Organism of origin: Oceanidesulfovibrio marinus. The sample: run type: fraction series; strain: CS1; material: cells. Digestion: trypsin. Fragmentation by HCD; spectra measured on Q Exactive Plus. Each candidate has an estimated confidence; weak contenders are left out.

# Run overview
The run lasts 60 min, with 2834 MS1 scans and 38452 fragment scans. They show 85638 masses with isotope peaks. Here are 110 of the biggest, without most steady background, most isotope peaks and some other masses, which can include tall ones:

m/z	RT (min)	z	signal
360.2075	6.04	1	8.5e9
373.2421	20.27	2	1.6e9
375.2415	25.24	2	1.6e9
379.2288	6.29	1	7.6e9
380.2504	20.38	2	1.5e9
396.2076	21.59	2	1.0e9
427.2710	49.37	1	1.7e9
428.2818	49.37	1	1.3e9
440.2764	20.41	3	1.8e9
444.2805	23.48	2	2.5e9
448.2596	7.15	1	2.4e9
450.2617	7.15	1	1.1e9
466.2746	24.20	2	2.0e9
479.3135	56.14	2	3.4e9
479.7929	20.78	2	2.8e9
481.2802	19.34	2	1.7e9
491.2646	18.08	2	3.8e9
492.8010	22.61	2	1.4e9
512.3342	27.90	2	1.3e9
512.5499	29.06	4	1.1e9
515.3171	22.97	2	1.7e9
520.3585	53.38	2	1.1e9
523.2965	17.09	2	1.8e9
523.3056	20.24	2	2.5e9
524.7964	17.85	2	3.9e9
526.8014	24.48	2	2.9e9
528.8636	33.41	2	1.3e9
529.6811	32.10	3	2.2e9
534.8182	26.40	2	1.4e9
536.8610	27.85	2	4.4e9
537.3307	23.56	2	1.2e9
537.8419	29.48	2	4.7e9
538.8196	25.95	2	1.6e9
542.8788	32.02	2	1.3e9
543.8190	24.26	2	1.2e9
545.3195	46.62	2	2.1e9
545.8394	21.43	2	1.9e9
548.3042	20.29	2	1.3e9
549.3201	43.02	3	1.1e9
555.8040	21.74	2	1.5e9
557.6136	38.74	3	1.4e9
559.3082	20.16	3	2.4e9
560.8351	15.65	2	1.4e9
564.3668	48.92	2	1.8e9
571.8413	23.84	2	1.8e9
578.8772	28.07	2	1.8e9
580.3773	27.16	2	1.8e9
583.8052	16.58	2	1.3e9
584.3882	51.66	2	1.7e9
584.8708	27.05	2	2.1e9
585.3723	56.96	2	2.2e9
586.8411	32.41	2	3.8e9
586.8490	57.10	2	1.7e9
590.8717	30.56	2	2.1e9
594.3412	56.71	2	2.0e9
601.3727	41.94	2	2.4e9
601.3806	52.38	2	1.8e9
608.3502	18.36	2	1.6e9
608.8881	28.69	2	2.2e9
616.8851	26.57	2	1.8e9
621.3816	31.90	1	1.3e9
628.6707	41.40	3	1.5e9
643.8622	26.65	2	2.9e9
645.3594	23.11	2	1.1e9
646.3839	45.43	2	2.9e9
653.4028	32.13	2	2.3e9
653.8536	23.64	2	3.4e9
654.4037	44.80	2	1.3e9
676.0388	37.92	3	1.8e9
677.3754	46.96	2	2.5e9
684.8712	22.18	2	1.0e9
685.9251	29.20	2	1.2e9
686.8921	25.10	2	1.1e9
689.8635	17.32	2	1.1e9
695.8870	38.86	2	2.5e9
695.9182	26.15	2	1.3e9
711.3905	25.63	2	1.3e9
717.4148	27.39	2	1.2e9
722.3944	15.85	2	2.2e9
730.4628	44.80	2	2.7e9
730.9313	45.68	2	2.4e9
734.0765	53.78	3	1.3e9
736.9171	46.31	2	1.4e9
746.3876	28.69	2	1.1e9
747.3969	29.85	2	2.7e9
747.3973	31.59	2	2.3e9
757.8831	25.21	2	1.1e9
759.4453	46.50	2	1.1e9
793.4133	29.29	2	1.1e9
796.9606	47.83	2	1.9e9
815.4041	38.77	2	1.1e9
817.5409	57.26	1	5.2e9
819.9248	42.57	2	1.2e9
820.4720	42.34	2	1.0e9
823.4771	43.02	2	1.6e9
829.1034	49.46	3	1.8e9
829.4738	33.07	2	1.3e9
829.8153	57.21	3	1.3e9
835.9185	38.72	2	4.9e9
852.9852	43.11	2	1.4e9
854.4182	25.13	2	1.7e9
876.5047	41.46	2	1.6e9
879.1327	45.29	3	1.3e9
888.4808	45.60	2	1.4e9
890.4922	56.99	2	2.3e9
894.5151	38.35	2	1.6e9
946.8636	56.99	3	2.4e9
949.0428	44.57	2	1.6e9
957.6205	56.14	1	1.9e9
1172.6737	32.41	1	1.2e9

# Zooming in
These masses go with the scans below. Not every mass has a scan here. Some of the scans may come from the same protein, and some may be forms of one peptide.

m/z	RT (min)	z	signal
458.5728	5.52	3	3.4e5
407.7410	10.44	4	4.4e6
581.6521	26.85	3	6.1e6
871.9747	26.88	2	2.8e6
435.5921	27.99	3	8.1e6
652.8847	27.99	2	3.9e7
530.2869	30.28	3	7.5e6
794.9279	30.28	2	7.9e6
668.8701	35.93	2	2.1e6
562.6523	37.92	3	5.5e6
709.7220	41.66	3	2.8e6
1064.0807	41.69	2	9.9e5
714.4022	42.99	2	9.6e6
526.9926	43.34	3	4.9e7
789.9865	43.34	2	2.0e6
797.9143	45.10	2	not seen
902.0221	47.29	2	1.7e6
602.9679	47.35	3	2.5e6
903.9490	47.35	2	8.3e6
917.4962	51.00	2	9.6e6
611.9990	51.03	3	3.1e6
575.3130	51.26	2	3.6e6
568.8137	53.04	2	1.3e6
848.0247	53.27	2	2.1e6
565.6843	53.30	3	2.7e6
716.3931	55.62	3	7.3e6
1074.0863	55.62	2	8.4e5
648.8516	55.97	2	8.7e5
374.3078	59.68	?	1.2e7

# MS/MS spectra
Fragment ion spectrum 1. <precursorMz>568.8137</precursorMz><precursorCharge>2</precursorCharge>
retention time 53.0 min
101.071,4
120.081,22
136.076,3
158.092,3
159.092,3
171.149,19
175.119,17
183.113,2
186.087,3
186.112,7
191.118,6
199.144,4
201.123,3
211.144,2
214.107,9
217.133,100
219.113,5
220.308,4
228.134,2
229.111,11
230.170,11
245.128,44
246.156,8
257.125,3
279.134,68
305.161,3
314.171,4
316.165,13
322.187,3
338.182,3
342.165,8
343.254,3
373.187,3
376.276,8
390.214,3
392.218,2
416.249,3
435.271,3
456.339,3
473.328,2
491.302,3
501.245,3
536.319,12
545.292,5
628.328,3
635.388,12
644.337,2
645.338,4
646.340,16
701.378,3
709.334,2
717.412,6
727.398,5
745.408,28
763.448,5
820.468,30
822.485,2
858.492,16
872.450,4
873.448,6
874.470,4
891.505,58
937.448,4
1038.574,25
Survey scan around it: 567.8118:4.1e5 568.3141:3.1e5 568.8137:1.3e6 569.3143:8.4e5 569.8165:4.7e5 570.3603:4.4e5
Assignments: Y immonium 136.076 | W immonium 159.092 | whole tag 230.170 | y2 279.134 | y3 392.218 | b1 416.249 | b2 545.292 | b3-H2O 628.328 | b3 646.340 | a4 717.412 | b4-H2O 727.398 | b4 745.408 | b5 858.492
Potential peptides:
* [TMT6plex]-WETVLPY, probable
From: Amine oxidase (E8L03_18275, A0ABX6NM95)

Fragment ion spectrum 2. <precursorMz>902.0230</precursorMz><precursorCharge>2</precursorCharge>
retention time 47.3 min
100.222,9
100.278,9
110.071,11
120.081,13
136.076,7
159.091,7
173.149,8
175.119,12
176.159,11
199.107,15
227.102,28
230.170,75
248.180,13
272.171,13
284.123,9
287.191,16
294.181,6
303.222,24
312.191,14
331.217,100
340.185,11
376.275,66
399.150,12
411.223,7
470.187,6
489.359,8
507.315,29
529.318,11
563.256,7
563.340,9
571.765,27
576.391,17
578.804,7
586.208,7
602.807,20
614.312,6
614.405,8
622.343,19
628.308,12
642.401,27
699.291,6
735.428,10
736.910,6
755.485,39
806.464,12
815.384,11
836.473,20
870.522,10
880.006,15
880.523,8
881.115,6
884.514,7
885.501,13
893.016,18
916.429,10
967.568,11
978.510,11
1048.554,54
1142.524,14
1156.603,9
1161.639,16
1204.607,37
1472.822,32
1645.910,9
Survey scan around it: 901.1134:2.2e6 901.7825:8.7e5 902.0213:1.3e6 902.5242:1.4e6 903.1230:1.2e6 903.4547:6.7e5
Assignments: int PT 199.107 | whole tag 230.170 | int PTI-H2O 294.181 | a1 303.222 | int PTI 312.191 | b1 331.217 | y1 376.275 | y2 489.359 | b3 529.318 | y3 576.391 | a4 614.405 | b4 642.401 | y11++ 736.910 | b5 755.485 | y5 836.473 | precursor-H2O++ 893.016 | b7 967.568 | y7 1048.554 | y8 1161.639 | y11 1472.822
Potential peptides:
* [TMT6plex]-TPTILPDMESIK[TMT6plex], confident
From: HTH lysR-type domain-containing protein (DQK91_02395, A0A6P1ZN58)

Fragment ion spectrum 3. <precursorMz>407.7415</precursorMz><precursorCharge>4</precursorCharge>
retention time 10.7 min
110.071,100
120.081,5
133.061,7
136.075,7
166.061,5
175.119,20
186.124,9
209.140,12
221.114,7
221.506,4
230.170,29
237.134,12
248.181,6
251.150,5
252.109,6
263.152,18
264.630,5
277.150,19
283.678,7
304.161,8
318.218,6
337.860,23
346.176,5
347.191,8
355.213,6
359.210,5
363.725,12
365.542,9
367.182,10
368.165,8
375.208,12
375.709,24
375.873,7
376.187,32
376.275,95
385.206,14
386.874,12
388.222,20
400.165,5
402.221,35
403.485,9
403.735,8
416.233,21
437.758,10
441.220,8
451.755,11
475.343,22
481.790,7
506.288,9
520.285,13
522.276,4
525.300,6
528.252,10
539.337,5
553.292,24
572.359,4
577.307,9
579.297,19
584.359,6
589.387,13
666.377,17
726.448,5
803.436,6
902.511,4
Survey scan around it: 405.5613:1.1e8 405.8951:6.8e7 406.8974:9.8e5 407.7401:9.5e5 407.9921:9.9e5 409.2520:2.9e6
Assignments: H immonium 110.071 | int HV-CO 209.140 | whole tag 230.170 | int HV 237.134 | int HL 251.150 | int HN 252.109 | b3++ 277.150 | b7+++ 347.191 | y4-NH3++ 355.213 | y4++ 363.725 | y1 376.275 | b8+++ 385.206 | b5++ 402.221 | precursor-NH3++++ 403.485 | precursor-NH3++++ isotope 403.735 | b2 416.233 | b6++ 451.755 | y2 475.343 | y6++ 481.790 | b7++ 520.285 | a3 525.300 | b3 553.292 | y3-NH3 572.359 | b8++ 577.307 | y3 589.387 | b4 666.377 | y4 726.448 | b5 803.436 | b6 902.511
Potential peptides:
* [TMT6plex]-GEHLHVHNVK[TMT6plex], confident
From: Flagellar biosynthesis protein FlgA (DQK91_14345, A0A6P1ZDE8)

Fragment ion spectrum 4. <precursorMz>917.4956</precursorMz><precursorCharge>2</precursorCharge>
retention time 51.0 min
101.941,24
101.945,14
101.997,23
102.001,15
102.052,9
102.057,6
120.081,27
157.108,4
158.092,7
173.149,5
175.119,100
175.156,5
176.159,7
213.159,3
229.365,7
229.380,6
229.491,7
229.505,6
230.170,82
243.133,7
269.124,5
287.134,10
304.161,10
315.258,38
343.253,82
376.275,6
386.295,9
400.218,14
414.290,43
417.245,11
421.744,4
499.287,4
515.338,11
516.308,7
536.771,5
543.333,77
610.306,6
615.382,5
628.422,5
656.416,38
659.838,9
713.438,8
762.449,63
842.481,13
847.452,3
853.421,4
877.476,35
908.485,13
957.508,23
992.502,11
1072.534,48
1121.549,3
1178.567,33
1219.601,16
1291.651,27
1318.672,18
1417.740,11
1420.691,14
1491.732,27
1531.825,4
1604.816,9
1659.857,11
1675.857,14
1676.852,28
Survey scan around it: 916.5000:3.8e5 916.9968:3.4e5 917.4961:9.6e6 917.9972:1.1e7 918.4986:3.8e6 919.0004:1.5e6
Assignments: F immonium 120.081 | y1-H2O 157.108 | y1-NH3 158.092 | y1 175.119 | int VL 213.159 | whole tag 230.170 | int EL 243.133 | y2-NH3 287.134 | y2 304.161 | a1 315.258 | b1 343.253 | a2 386.295 | y3-NH3 400.218 | b2 414.290 | y3 417.245 | y4-NH3 499.287 | a3 515.338 | y4 516.308 | b3 543.333 | y5 615.382 | a4 628.422 | b4 656.416 | b5 713.438 | y6 762.449 | b6 842.481 | y7 877.476 | precursor-H2O++ 908.485 | b7 957.508 | y8 992.502 | b8 1072.534 | y9 1121.549 | y10 1178.567 | b9 1219.601 | y11 1291.651 | b10 1318.672 | b11 1417.740 | y12 1420.691 | y13 1491.732 | b13 1659.857
Potential peptides:
* [TMT6plex]-LAELGEDDFVVLER, confident
From: Amine oxidase (E8L03_18275, A0ABX6NM95)

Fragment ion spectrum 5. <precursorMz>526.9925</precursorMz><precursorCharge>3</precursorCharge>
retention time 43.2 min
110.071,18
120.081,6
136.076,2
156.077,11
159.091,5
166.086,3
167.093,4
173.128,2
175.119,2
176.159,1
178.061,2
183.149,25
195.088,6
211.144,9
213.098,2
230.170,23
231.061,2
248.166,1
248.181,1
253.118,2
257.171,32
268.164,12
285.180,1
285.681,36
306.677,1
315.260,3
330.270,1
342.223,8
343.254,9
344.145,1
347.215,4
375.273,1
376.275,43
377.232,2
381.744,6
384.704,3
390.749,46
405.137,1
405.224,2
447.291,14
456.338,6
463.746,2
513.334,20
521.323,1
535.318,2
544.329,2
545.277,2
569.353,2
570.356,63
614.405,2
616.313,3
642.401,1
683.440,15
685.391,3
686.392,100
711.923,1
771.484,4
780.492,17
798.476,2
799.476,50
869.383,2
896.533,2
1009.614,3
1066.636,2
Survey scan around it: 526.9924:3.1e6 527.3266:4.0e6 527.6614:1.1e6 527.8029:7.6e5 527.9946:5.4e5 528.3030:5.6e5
Assignments: H immonium 110.071 | int GH-CO 167.093 | int IP-CO 183.149 | int GH 195.088 | int IP 211.144 | whole tag 230.170 | int N[Deamidated]D 231.061 | y2++ 257.171 | int PIG 268.164 | y3++ 285.681 | a1 315.260 | y4++ 342.223 | b1 343.254 | int LN[Deamidated]D 344.145 | y1 376.275 | y5++ 390.749 | int PIGH 405.224 | y6++ 447.291 | b2 456.338 | y2 513.334 | y3 570.356 | y4 683.440 | b4 686.392 | a5 771.484 | y5 780.492 | b5 799.476 | b6 896.533 | b7 1009.614 | b8 1066.636
Potential peptides:
* [TMT6plex]-ILN[Deamidated]DIPIGHK[TMT6plex], probable
From: Flagellar biosynthesis protein FlgA (DQK91_14345, A0A6P1ZDE8)

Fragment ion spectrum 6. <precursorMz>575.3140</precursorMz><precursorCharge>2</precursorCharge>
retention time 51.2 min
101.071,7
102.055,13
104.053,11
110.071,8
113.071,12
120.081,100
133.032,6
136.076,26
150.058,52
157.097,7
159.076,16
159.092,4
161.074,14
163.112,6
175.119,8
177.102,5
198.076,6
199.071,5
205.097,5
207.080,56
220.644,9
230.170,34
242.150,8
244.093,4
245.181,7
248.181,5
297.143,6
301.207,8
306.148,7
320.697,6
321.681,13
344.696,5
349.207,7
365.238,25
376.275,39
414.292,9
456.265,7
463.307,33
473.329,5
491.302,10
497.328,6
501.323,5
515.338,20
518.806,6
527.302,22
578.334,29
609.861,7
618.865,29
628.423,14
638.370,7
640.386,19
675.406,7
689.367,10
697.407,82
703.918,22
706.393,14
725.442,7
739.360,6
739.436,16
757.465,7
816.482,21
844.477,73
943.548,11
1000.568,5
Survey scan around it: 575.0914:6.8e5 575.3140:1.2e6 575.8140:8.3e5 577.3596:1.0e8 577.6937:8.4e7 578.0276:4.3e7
Assignments: E immonium 102.055 | M immonium 104.053 | F immonium 120.081 | y1 150.058 | int VG 157.097 | int GF-CO 177.102 | int GF 205.097 | y2 207.080 | whole tag 230.170 | int AIG 242.150 | y3 306.148 | b2 456.265 | b3 527.302 | b4 640.386 | b5 697.407 | a6 816.482 | b6 844.477 | b7 943.548 | b8 1000.568
Potential peptides:
* [TMT6plex]-PEAIGFVGM, confident
From: NAD(P)-dependent oxidoreductase (E8L03_10040, A0ABX6NF70)

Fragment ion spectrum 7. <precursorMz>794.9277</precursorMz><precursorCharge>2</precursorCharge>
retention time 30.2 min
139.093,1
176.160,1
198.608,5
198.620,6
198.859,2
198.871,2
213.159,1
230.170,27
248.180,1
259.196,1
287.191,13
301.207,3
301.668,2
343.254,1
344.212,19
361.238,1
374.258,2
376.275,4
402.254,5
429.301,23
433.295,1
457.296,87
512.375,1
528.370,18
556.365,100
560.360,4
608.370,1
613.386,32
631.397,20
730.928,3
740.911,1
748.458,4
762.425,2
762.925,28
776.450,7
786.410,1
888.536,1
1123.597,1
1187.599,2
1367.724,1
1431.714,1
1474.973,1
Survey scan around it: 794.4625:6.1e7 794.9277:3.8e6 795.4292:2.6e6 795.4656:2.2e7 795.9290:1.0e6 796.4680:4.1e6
Assignments: whole tag 230.170 | b1 301.207 | a2 374.258 | y1 376.275 | b2 402.254 | y2 433.295 | precursor-CH4SO++ 762.925 | precursor-NH3++ 786.410 | y8-CH4SO 1123.597 | y8 1187.599
Potential peptides:
* [TMT6plex]-ATPYFEAM[Oxidation]GK[TMT6plex], probable
From: NAD(P)-dependent oxidoreductase (E8L03_10040, A0ABX6NF70)

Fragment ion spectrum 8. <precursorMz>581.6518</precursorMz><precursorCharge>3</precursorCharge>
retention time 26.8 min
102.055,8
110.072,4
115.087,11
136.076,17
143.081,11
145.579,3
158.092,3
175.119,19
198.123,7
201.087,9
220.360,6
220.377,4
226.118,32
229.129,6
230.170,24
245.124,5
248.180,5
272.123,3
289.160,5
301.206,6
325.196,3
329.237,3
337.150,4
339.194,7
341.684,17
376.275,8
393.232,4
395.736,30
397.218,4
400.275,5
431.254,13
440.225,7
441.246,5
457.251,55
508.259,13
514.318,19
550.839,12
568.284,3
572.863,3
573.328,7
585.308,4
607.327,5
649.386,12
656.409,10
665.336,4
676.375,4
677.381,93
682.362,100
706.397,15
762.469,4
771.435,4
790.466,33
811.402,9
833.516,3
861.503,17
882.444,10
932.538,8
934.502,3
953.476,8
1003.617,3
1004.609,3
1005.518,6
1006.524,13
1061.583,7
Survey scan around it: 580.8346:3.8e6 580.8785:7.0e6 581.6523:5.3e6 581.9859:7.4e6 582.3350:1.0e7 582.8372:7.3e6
Assignments: E immonium 102.055 | int AA-CO 115.087 | Y immonium 136.076 | int AA 143.081 | y1-NH3 158.092 | y1 175.119 | int PQ-CO 198.123 | int AE 201.087 | int PQ 226.118 | y5++ 229.129 | whole tag 230.170 | int AAE 272.123 | y3 289.160 | b1 301.206 | y7++ 341.684 | b2 400.275 | y5-NH3 440.225 | y5 457.251 | b4 514.318 | y6-NH3 568.284 | y6 585.308 | a5 649.386 | y7-NH3 665.336 | b5 677.381 | y7 682.362 | a6 762.469 | b6 790.466 | y8 811.402 | b7 861.503 | y9 882.444 | b8 932.538 | y10 953.476 | b9 1061.583
Potential peptides:
* [TMT6plex]-AVGGYIAAEPQPAGGR, confident
From: L-threonylcarbamoyladenylate synthase (DQK91_08225, A0A6P1ZHC2)

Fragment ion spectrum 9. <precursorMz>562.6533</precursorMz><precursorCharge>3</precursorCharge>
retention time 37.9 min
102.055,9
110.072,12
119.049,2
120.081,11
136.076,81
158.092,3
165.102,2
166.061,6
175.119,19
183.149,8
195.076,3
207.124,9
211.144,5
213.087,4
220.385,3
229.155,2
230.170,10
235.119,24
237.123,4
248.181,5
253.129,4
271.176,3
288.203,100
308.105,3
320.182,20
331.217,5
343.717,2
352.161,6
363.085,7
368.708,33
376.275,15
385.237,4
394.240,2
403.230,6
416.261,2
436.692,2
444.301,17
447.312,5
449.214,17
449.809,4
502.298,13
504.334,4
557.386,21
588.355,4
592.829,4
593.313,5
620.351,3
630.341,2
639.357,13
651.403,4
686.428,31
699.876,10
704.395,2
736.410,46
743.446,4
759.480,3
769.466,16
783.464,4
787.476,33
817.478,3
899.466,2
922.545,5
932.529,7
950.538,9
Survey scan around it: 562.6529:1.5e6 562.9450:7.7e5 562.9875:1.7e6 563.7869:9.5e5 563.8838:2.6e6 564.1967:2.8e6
Assignments: E immonium 102.055 | H immonium 110.072 | Y immonium 136.076 | y1-NH3 158.092 | y1 175.119 | int PH-CO 207.124 | whole tag 230.170 | int PH 235.119 | y2-NH3 271.176 | y2 288.203 | y5++ 320.182 | b1 331.217 | int HVD 352.161 | y6++ 368.708 | y3 403.230 | b2 444.301 | int PHVD 449.214 | y4 502.298 | b3 557.386 | b8++ 592.829 | y5 639.357 | b4 686.428 | b10++ 699.876 | y6 736.410 | a5 759.480 | b5-H2O 769.466 | b5 787.476 | y7 899.466 | a6 922.545 | b6-H2O 932.529 | b6 950.538
Potential peptides:
* [TMT6plex]-TLLETYPHVDIR, confident
From: HTH lysR-type domain-containing protein (DQK91_02395, A0A6P1ZN58)

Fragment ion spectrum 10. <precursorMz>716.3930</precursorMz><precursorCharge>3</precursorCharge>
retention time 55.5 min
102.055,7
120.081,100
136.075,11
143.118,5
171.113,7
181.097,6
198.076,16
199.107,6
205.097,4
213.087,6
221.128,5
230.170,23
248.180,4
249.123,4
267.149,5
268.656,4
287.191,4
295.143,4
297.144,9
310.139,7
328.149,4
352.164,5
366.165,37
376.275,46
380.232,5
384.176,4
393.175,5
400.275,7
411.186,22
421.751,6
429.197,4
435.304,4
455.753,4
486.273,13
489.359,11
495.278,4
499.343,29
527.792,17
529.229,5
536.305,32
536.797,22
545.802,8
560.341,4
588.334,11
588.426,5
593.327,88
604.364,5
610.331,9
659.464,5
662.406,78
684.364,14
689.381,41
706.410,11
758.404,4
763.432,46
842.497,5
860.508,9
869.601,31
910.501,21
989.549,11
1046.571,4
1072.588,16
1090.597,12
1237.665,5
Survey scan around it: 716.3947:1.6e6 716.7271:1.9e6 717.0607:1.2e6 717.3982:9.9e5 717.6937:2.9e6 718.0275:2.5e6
Assignments: E immonium 102.055 | F immonium 120.081 | Y immonium 136.075 | int GL-CO 143.118 | int GL 171.113 | int PT-H2O 181.097 | int PT 199.107 | int FG 205.097 | int TF-CO 221.128 | whole tag 230.170 | int TF 249.123 | int FF-CO 267.149 | y2++ 268.656 | b1 287.191 | int FF 295.143 | int PTE-H2O 310.139 | int PTE 328.149 | int FFG 352.164 | y1 376.275 | b2 400.275 | int PTET 429.197 | y6++ 455.753 | b3 499.343 | y2 536.305 | y3 593.327 | b4 662.406 | y4-NH3 689.381 | y4 706.410 | y5 763.432 | b6-H2O 842.497 | b6 860.508 | y6 910.501 | b7 989.549 | b8-H2O 1072.588 | b8 1090.597 | b9 1237.665
Potential peptides:
* [TMT6plex]-GLVYPTETFFGLGC[Carbamidomethyl]K[TMT6plex], confident
From: L-threonylcarbamoyladenylate synthase (DQK91_08225, A0A6P1ZHC2)

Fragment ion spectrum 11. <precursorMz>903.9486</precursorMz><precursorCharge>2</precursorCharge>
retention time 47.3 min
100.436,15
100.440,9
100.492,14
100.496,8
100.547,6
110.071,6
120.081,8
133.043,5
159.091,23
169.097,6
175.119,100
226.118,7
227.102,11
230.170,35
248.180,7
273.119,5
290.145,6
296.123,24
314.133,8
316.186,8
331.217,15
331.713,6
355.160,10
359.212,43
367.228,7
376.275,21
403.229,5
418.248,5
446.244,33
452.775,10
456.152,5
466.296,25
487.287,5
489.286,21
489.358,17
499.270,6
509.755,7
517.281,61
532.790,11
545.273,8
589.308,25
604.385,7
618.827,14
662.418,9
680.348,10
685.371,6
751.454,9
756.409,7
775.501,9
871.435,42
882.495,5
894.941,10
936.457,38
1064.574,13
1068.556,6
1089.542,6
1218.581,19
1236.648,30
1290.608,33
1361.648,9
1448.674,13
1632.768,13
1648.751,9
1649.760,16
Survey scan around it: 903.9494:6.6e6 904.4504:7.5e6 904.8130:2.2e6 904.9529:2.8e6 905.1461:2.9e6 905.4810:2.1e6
Assignments: F immonium 120.081 | W immonium 159.091 | int AP 169.097 | y1 175.119 | whole tag 230.170 | y2-NH3 273.119 | y2 290.145 | a1 331.217 | int PAAD 355.160 | b1 359.212 | y3 403.229 | a2 418.248 | b2 446.244 | a3 489.286 | b3-H2O 499.270 | b3 517.281 | y4 589.308 | b5 685.371 | b6 756.409 | b7 871.435 | precursor-H2O++ 894.941 | y7 936.457 | b9 1089.542 | b10 1218.581 | y11 1290.608 | y12 1361.648 | y13 1448.674 | b13 1632.768
Potential peptides:
* [TMT6plex]-ESAPAADFAEWIDR, confident
From: Amine oxidase (E8L03_18275, A0ABX6NM95)
Likely interfering peptide: [TMT6plex]-HVPVIEC[Carbamidomethyl]PESVPAGEMFDIK[TMT6plex]/3 at m/z 904.81, with y1 376.275 | b2 466.296 | y2 489.358 | y3 604.385 | b4 662.418 | y4 751.454 | b5 775.501 | y5 882.495 | b7 1064.574 | y7 1068.556 | y9 1236.648

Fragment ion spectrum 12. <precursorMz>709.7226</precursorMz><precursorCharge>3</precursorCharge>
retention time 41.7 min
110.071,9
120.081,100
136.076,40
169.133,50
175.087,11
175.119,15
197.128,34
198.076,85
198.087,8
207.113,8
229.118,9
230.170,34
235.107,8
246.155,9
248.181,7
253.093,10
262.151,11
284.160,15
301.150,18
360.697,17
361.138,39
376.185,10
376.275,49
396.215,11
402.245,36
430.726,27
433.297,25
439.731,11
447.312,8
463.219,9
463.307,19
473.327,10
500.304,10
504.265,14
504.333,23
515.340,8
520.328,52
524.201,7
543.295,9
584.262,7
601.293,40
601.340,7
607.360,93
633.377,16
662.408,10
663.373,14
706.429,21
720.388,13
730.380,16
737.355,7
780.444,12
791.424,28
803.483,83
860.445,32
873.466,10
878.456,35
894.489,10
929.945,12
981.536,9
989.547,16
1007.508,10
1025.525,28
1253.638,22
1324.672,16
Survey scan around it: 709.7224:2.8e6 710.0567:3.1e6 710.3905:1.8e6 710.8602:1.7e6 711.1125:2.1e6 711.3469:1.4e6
Assignments: F immonium 120.081 | Y immonium 136.076 | int PV-CO 169.133 | int PV 197.128 | int SF-CO 207.113 | int ID 229.118 | whole tag 230.170 | int SF 235.107 | int PVS 284.160 | int FID 376.185 | y1 376.275 | y6++ 402.245 | int SFID 463.219 | y2 463.307 | b3 500.304 | y3 520.328 | y4 607.360 | y5 706.429 | b5 720.388 | b6 791.424 | y6 803.483 | b7-H2O 860.445 | b7 878.456 | y8 989.547 | b8-H2O 1007.508 | b8 1025.525 | b10 1253.638 | b11 1324.672
Potential peptides:
* [TMT6plex]-VGNYGASFIDAPVSGSK[TMT6plex], confident
From: NAD(P)-dependent oxidoreductase (E8L03_10040, A0ABX6NF70)
Likely interfering peptide: [TMT6plex]-EIEEYNC[Carbamidomethyl]QVLVHDPLAVPEEAR/4 at m/z 710.61, with y1 175.119 | y2 246.155 | y5 601.293 | b3 601.340 | b4 730.380 | y9 981.536

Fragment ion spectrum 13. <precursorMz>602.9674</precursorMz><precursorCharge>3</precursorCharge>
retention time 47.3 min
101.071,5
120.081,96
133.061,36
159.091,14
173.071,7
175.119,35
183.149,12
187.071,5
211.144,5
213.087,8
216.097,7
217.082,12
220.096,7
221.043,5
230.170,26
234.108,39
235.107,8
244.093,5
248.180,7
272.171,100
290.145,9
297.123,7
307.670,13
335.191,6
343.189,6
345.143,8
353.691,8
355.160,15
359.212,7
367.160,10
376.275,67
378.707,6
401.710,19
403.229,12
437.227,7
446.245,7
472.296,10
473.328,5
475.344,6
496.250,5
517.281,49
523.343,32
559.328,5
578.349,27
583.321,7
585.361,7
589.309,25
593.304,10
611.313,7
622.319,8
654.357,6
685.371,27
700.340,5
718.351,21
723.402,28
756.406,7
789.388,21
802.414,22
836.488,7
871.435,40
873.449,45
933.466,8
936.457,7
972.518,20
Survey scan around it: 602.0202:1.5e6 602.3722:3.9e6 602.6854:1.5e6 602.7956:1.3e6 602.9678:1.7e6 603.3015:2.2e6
The same neutral mass as scan 11, at another charge and at about the same time. Shared peaks include that scan's b5, b6, b7, y1, y2, y3, y4 and y7.
Assignments: F immonium 120.081 | W immonium 159.091 | y1 175.119 | whole tag 230.170 | y2 290.145 | int PAAD 355.160 | b1 359.212 | y3 403.229 | b2 446.245 | b3 517.281 | y4 589.309 | b5 685.371 | y5-H2O 700.340 | y5 718.351 | b6 756.406 | y6 789.388 | b7 871.435 | y7 936.457
Potential peptides:
* [TMT6plex]-ESAPAADFAEWIDR, confident
From: Amine oxidase (E8L03_18275, A0ABX6NM95)

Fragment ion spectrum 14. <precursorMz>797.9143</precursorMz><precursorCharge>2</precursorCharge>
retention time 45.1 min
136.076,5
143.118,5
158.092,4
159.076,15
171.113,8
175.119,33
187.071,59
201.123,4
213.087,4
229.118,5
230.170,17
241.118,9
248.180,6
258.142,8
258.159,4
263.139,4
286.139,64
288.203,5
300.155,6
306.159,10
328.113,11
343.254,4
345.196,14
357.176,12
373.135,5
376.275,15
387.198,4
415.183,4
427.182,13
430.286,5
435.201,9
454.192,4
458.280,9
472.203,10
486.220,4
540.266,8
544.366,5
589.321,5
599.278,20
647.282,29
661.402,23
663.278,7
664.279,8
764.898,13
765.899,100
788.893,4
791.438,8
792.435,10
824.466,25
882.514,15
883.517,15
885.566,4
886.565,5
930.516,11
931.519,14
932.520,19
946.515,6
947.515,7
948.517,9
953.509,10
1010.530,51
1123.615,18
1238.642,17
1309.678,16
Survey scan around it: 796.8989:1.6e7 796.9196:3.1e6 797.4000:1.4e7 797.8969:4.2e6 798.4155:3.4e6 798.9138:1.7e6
Assignments: Y immonium 136.076 | int AV-CO 143.118 | y1-NH3 158.092 | a2 159.076 | int AV 171.113 | y1 175.119 | b2 187.071 | int DL-CO 201.123 | int DL 229.118 | a3 258.142 | b3 286.139 | y2 288.203 | int ADL 300.155 | b4 357.176 | int DLGE 415.183 | b5-H2O 454.192 | b5 472.203 | y5 661.402 | y6 824.466 | y7 953.509 | y8 1010.530 | y9 1123.615 | y10 1238.642 | y11 1309.678
Potential peptides:
* DAVADLGEYPYLIR, confident
From: Class I SAM-dependent methyltransferase (E8L03_17635, A0ABX6NJ73)

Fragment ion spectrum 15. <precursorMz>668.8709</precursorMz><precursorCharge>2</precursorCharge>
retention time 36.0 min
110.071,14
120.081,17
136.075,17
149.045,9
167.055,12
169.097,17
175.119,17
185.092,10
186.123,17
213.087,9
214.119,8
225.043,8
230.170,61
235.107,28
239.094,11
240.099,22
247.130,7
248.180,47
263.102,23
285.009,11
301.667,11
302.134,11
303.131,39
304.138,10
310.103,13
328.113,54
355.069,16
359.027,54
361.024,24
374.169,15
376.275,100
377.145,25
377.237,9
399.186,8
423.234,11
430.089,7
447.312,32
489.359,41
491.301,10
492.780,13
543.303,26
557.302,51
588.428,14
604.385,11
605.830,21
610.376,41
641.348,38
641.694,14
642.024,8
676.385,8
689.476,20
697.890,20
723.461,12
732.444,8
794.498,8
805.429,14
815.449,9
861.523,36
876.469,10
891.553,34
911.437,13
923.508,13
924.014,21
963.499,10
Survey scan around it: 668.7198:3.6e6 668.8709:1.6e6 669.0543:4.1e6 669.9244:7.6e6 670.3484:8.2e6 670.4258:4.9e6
Assignments: F immonium 120.081 | whole tag 230.170 | a2 235.107 | b2 263.102 | y1 376.275 | b3 377.145 | y2 489.359 | y3 588.428 | y4 689.476 | y6 861.523
Potential peptides:
* DFNVGDTVIK[TMT6plex], confident
From: Flagellar biosynthesis protein FlgA (DQK91_14345, A0A6P1ZDE8)

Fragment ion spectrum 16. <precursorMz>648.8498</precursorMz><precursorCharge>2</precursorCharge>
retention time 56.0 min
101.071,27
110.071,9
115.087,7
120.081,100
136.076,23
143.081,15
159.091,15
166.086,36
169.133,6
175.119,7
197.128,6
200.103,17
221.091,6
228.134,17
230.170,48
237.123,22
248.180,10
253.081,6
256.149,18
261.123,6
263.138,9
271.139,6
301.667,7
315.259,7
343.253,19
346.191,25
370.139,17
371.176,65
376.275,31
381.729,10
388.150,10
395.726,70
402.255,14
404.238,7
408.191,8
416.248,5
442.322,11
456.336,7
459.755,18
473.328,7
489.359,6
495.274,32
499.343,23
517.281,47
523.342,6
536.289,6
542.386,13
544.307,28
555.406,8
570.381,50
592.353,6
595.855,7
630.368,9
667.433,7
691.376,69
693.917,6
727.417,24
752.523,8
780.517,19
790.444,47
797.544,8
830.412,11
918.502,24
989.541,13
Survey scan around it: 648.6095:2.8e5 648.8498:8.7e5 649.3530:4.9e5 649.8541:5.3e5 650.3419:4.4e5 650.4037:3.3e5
Assignments: Q immonium 101.071 | F immonium 120.081 | W immonium 159.091 | y1 166.086 | whole tag 230.170 | y2 237.123 | int QAA 271.139 | b1 416.248 | b2 544.307 | b3 691.376 | b4 790.444 | b5 918.502 | b6 989.541
Potential peptides:
* [TMT6plex]-WQFVQAAAF, confident
From: Metallophosphoesterase (DQK91_01885, A0A6P1ZLL2)

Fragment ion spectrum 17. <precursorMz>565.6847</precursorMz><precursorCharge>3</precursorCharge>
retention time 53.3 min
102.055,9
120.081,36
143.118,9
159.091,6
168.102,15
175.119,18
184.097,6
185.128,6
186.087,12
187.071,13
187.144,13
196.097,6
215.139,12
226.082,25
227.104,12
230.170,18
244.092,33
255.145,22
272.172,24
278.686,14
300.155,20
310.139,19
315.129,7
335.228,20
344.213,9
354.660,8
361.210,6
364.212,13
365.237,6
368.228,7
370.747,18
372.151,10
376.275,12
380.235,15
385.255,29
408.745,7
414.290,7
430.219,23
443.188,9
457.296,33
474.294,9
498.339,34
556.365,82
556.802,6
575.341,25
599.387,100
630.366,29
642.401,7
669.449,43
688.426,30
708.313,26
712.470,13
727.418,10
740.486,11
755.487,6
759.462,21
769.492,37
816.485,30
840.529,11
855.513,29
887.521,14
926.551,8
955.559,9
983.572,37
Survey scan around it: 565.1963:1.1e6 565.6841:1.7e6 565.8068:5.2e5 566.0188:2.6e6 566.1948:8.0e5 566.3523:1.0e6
Assignments: y1 175.119 | int LA 185.128 | int AD 187.071 | int IT-CO 187.144 | int IT 215.139 | whole tag 230.170 | int DAG 244.092 | y2-NH3 255.145 | y2 272.172 | int LAD 300.155 | int ADAG 315.129 | b1 344.213 | y3-NH3 368.228 | y3 385.255 | b2 457.296 | y4 498.339 | b3 556.365 | y5 599.387 | b4 669.449 | y6 712.470 | b5 740.486 | y7 769.492 | y8 840.529 | b6 855.513 | b7 926.551 | y9 955.559 | b8 983.572
Potential peptides:
* [TMT6plex]-NLVLADAGITILPR, confident
From: HTH lysR-type domain-containing protein (DQK91_02395, A0A6P1ZN58)

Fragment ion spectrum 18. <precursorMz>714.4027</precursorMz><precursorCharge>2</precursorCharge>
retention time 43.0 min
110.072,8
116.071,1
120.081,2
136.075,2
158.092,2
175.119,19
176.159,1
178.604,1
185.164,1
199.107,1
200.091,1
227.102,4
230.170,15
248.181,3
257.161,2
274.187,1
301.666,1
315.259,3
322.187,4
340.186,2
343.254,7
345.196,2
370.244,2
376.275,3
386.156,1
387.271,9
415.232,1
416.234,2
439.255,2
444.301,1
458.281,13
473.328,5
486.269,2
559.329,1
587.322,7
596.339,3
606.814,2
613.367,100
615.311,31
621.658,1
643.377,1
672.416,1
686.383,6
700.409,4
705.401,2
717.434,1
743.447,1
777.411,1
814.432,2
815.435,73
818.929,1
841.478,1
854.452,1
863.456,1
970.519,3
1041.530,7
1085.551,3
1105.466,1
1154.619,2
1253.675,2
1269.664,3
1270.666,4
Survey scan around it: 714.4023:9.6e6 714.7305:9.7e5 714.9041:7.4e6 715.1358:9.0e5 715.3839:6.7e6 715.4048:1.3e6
Assignments: y1-NH3 158.092 | y1 175.119 | int PE-CO 199.107 | int PE 227.102 | whole tag 230.170 | y2-NH3 257.161 | y2 274.187 | a1 315.259 | int PEL 340.186 | b1 343.254 | y3-NH3 370.244 | y3 387.271 | int PELV 439.255 | b2 458.281 | a3 559.329 | b3 587.322 | y5-NH3 596.339 | y5 613.367 | a4 672.416 | b4 700.409 | precursor-H2O++ 705.401 | b5 815.435 | y7 841.478 | y8 970.519 | b7 1041.530 | y9 1085.551 | b8 1154.619 | b9 1253.675
Potential peptides:
* [TMT6plex]-LDELDPELVR, confident
From: L-threonylcarbamoyladenylate synthase (DQK91_08225, A0A6P1ZHC2)

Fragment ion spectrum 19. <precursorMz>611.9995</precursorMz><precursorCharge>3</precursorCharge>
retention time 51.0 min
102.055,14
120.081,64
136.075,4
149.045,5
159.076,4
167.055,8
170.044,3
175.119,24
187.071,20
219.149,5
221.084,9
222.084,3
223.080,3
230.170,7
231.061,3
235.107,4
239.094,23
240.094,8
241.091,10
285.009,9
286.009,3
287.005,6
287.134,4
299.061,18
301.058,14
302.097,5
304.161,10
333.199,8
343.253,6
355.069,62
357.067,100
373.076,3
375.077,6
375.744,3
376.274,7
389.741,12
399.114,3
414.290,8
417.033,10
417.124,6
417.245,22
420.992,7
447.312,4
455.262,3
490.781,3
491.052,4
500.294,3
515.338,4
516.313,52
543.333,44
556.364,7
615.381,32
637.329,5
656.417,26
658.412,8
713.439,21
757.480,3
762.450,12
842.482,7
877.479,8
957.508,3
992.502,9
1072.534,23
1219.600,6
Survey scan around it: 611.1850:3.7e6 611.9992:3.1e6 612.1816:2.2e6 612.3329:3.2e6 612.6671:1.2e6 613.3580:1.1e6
The same neutral mass as scan 4, at another charge and at about the same time. Recurring here: scan 4's y1, y2, y3, y4, y5, y6, y7 and y8.
Assignments: E immonium 102.055 | F immonium 120.081 | int GE-CO 159.076 | y1 175.119 | int GE 187.071 | whole tag 230.170 | int DD 231.061 | y2-NH3 287.134 | int GED 302.097 | y2 304.161 | b1 343.253 | b2 414.290 | int GEDD 417.124 | y3 417.245 | a3 515.338 | y4 516.313 | b3 543.333 | y5 615.381 | y11-H2O++ 637.329 | b4 656.417 | b5 713.439 | y6 762.450 | b6 842.482 | y7 877.479 | b7 957.508 | y8 992.502 | b8 1072.534 | b9 1219.600
Potential peptides:
* [TMT6plex]-LAELGEDDFVVLER, confident
From: Amine oxidase (E8L03_18275, A0ABX6NM95)

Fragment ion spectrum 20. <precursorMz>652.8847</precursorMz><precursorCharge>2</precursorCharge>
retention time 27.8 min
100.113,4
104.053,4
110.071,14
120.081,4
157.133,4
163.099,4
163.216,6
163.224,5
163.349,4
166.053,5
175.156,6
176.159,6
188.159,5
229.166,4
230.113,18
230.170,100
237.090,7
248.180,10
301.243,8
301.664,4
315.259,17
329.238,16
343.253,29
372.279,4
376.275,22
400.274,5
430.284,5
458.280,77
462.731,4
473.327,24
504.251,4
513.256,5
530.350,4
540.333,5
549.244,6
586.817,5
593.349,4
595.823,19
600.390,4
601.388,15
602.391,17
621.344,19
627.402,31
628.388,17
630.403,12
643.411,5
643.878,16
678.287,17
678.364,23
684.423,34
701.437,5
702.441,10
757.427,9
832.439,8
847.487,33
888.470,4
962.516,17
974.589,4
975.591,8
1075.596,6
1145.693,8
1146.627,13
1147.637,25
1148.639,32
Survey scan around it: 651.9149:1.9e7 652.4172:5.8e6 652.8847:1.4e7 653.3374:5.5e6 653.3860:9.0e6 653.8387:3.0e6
Assignments: whole tag 230.170 | a1 315.259 | b1 343.253 | y1 376.275 | a2 430.284 | b2 458.280 | y2 473.327 | y3 530.350 | a3 593.349 | b3 621.344 | y4 627.402 | precursor-H2O++ 643.878 | b4 678.364 | y5 684.423 | b6 832.439 | y6 847.487 | y7 962.516
Potential peptides:
* [TMT6plex]-LDYGPGPK[TMT6plex], confident
From: Class I SAM-dependent methyltransferase (E8L03_17635, A0ABX6NJ73)

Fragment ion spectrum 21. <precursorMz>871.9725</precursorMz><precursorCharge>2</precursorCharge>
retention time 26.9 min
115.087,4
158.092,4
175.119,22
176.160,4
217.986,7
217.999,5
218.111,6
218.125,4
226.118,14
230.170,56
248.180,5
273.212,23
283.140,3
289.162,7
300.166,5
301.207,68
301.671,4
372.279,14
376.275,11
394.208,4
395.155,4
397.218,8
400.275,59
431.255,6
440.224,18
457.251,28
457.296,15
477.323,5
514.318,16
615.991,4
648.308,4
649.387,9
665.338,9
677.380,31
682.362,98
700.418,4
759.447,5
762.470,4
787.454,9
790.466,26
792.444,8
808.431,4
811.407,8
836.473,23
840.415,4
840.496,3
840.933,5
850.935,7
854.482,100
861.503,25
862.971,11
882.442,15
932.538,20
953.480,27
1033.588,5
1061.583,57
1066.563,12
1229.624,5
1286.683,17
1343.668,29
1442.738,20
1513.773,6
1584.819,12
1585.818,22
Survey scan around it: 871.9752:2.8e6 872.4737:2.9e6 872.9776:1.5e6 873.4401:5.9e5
Same neutral mass as scan 8, in a different charge state and at about the same time. Shared peaks include that scan's b9, y1, y3, y5, y7, y8, y9 and y10.
Assignments: y1-NH3 158.092 | y1 175.119 | int PQ 226.118 | whole tag 230.170 | a1 273.212 | int PAGG 283.140 | y3 289.162 | b1 301.207 | a2 372.279 | int PQPA 394.208 | b2 400.275 | y5-NH3 440.224 | y5 457.251 | b3 457.296 | b4 514.318 | a5 649.387 | y7-NH3 665.338 | b5 677.380 | y7 682.362 | a6 762.470 | b6 790.466 | y8 811.407 | b7 861.503 | precursor-H2O++ 862.971 | y9 882.442 | b8 932.538 | y10 953.480 | a9 1033.588 | b9 1061.583 | y11 1066.563 | y12 1229.624 | b11 1286.683 | y14 1343.668 | y15 1442.738
Potential peptides:
* [TMT6plex]-AVGGYIAAEPQPAGGR, confident
From: L-threonylcarbamoyladenylate synthase (DQK91_08225, A0A6P1ZHC2)

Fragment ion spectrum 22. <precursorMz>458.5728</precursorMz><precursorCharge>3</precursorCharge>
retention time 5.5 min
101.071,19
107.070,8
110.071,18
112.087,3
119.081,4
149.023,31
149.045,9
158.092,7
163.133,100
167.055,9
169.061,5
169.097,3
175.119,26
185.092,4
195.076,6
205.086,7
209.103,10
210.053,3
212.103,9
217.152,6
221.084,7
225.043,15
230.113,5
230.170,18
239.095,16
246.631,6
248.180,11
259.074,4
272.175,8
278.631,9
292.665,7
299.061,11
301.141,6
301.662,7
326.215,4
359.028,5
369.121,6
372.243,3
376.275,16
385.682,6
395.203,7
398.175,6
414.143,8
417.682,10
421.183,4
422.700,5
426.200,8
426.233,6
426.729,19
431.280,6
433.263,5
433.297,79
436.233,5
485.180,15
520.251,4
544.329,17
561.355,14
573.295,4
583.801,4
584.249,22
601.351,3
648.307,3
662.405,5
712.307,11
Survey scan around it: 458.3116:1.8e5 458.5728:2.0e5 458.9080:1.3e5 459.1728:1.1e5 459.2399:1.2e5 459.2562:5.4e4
Assignments: Q immonium 101.071 | H immonium 110.071 | y2++ 217.152 | whole tag 230.170 | b2-H2O 259.074 | y1 376.275 | b7-H2O++ 398.175 | b3 414.143 | b4-CH4SO 421.183 | y2 433.297 | int HAVQ 436.233 | b4 485.180 | b5-CH4SO 520.251 | y3-NH3 544.329 | y3 561.355 | b5 584.249 | b6-CH4SO 648.307 | y4 662.405 | b6 712.307
Potential peptides:
* M[Oxidation]EHAVQTQGK[TMT6plex], probable
From: Nucleoside triphosphate pyrophosphohydrolase (mazG, A0ABX6NDI4)

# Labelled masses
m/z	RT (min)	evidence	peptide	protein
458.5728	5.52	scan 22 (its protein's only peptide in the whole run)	M[Oxidation]EHAVQTQGK[TMT6plex]	mazG (rests on one peptide)
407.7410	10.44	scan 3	[TMT6plex]-GEHLHVHNVK[TMT6plex]	Flagellar biosynthesis protein FlgA (A0A6P1ZDE8)
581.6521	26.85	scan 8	[TMT6plex]-AVGGYIAAEPQPAGGR	L-threonylcarbamoyladenylate synthase (A0A6P1ZHC2)
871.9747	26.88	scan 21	[TMT6plex]-AVGGYIAAEPQPAGGR	L-threonylcarbamoyladenylate synthase (A0A6P1ZHC2)
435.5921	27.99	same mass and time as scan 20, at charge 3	[TMT6plex]-LDYGPGPK[TMT6plex]	Class I SAM-dependent methyltransferase (A0ABX6NJ73)
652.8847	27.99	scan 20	[TMT6plex]-LDYGPGPK[TMT6plex]	Class I SAM-dependent methyltransferase (A0ABX6NJ73)
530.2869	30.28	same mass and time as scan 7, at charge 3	[TMT6plex]-ATPYFEAM[Oxidation]GK[TMT6plex]	NAD(P)-dependent oxidoreductase (A0ABX6NF70)
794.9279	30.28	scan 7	[TMT6plex]-ATPYFEAM[Oxidation]GK[TMT6plex]	NAD(P)-dependent oxidoreductase (A0ABX6NF70)
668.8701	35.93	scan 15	DFNVGDTVIK[TMT6plex]	Flagellar biosynthesis protein FlgA (A0A6P1ZDE8)
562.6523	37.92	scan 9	[TMT6plex]-TLLETYPHVDIR	HTH lysR-type domain-containing protein (A0A6P1ZN58)
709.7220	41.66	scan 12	[TMT6plex]-VGNYGASFIDAPVSGSK[TMT6plex]	NAD(P)-dependent oxidoreductase (A0ABX6NF70)
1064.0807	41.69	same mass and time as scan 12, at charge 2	[TMT6plex]-VGNYGASFIDAPVSGSK[TMT6plex]	NAD(P)-dependent oxidoreductase (A0ABX6NF70)
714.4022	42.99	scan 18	[TMT6plex]-LDELDPELVR	L-threonylcarbamoyladenylate synthase (A0A6P1ZHC2)
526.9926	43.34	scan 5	[TMT6plex]-ILN[Deamidated]DIPIGHK[TMT6plex]	Flagellar biosynthesis protein FlgA (A0A6P1ZDE8)
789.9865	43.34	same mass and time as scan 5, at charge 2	[TMT6plex]-ILN[Deamidated]DIPIGHK[TMT6plex]	Flagellar biosynthesis protein FlgA (A0A6P1ZDE8)
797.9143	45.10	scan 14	DAVADLGEYPYLIR	Class I SAM-dependent methyltransferase (A0ABX6NJ73)
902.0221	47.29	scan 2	[TMT6plex]-TPTILPDMESIK[TMT6plex]	HTH lysR-type domain-containing protein (A0A6P1ZN58)
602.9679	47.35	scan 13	[TMT6plex]-ESAPAADFAEWIDR	Amine oxidase (A0ABX6NM95)
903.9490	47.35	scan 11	[TMT6plex]-ESAPAADFAEWIDR	Amine oxidase (A0ABX6NM95)
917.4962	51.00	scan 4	[TMT6plex]-LAELGEDDFVVLER	Amine oxidase (A0ABX6NM95)
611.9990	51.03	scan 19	[TMT6plex]-LAELGEDDFVVLER	Amine oxidase (A0ABX6NM95)
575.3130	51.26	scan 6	[TMT6plex]-PEAIGFVGM	NAD(P)-dependent oxidoreductase (A0ABX6NF70)
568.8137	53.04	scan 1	[TMT6plex]-WETVLPY	Amine oxidase (A0ABX6NM95)
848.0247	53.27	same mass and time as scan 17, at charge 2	[TMT6plex]-NLVLADAGITILPR	HTH lysR-type domain-containing protein (A0A6P1ZN58)
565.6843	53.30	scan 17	[TMT6plex]-NLVLADAGITILPR	HTH lysR-type domain-containing protein (A0A6P1ZN58)
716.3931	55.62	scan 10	[TMT6plex]-GLVYPTETFFGLGC[Carbamidomethyl]K[TMT6plex]	L-threonylcarbamoyladenylate synthase (A0A6P1ZHC2)
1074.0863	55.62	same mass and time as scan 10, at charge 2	[TMT6plex]-GLVYPTETFFGLGC[Carbamidomethyl]K[TMT6plex]	L-threonylcarbamoyladenylate synthase (A0A6P1ZHC2)
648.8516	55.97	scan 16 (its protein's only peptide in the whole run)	[TMT6plex]-WQFVQAAAF	Metallophosphoesterase (A0A6P1ZLL2) (rests on one peptide)
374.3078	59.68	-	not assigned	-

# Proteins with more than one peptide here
- Scans 1, 4, 11, 13 and 19: 3 peptides of Amine oxidase (E8L03_18275, A0ABX6NM95). These scans cover residues 21-34, 128-141 and 381-387 of its 456 residues.
- Scans 2, 9 and 17: 3 peptides of HTH lysR-type domain-containing protein (DQK91_02395, A0A6P1ZN58). These scans cover residues 119-130 and 226-251 of its 311 residues.
- Scans 3, 5 and 15: 3 peptides of Flagellar biosynthesis protein FlgA (DQK91_14345, A0A6P1ZDE8). These scans cover residues 43-52, 57-66 and 81-90 of its 94 residues.
- Scans 6, 7 and 12: 3 peptides of NAD(P)-dependent oxidoreductase (E8L03_10040, A0ABX6NF70). These scans cover residues 2-10, 110-126 and 148-157 of its 290 residues.
- Scans 8, 10, 18 and 21: 3 peptides of L-threonylcarbamoyladenylate synthase (DQK91_08225, A0A6P1ZHC2). These scans cover residues 69-83 and 201-226 of its 261 residues.
- Scans 14 and 20: 2 peptides of Class I SAM-dependent methyltransferase (E8L03_17635, A0ABX6NJ73). These scans cover residues 142-149 and 172-185 of its 189 residues.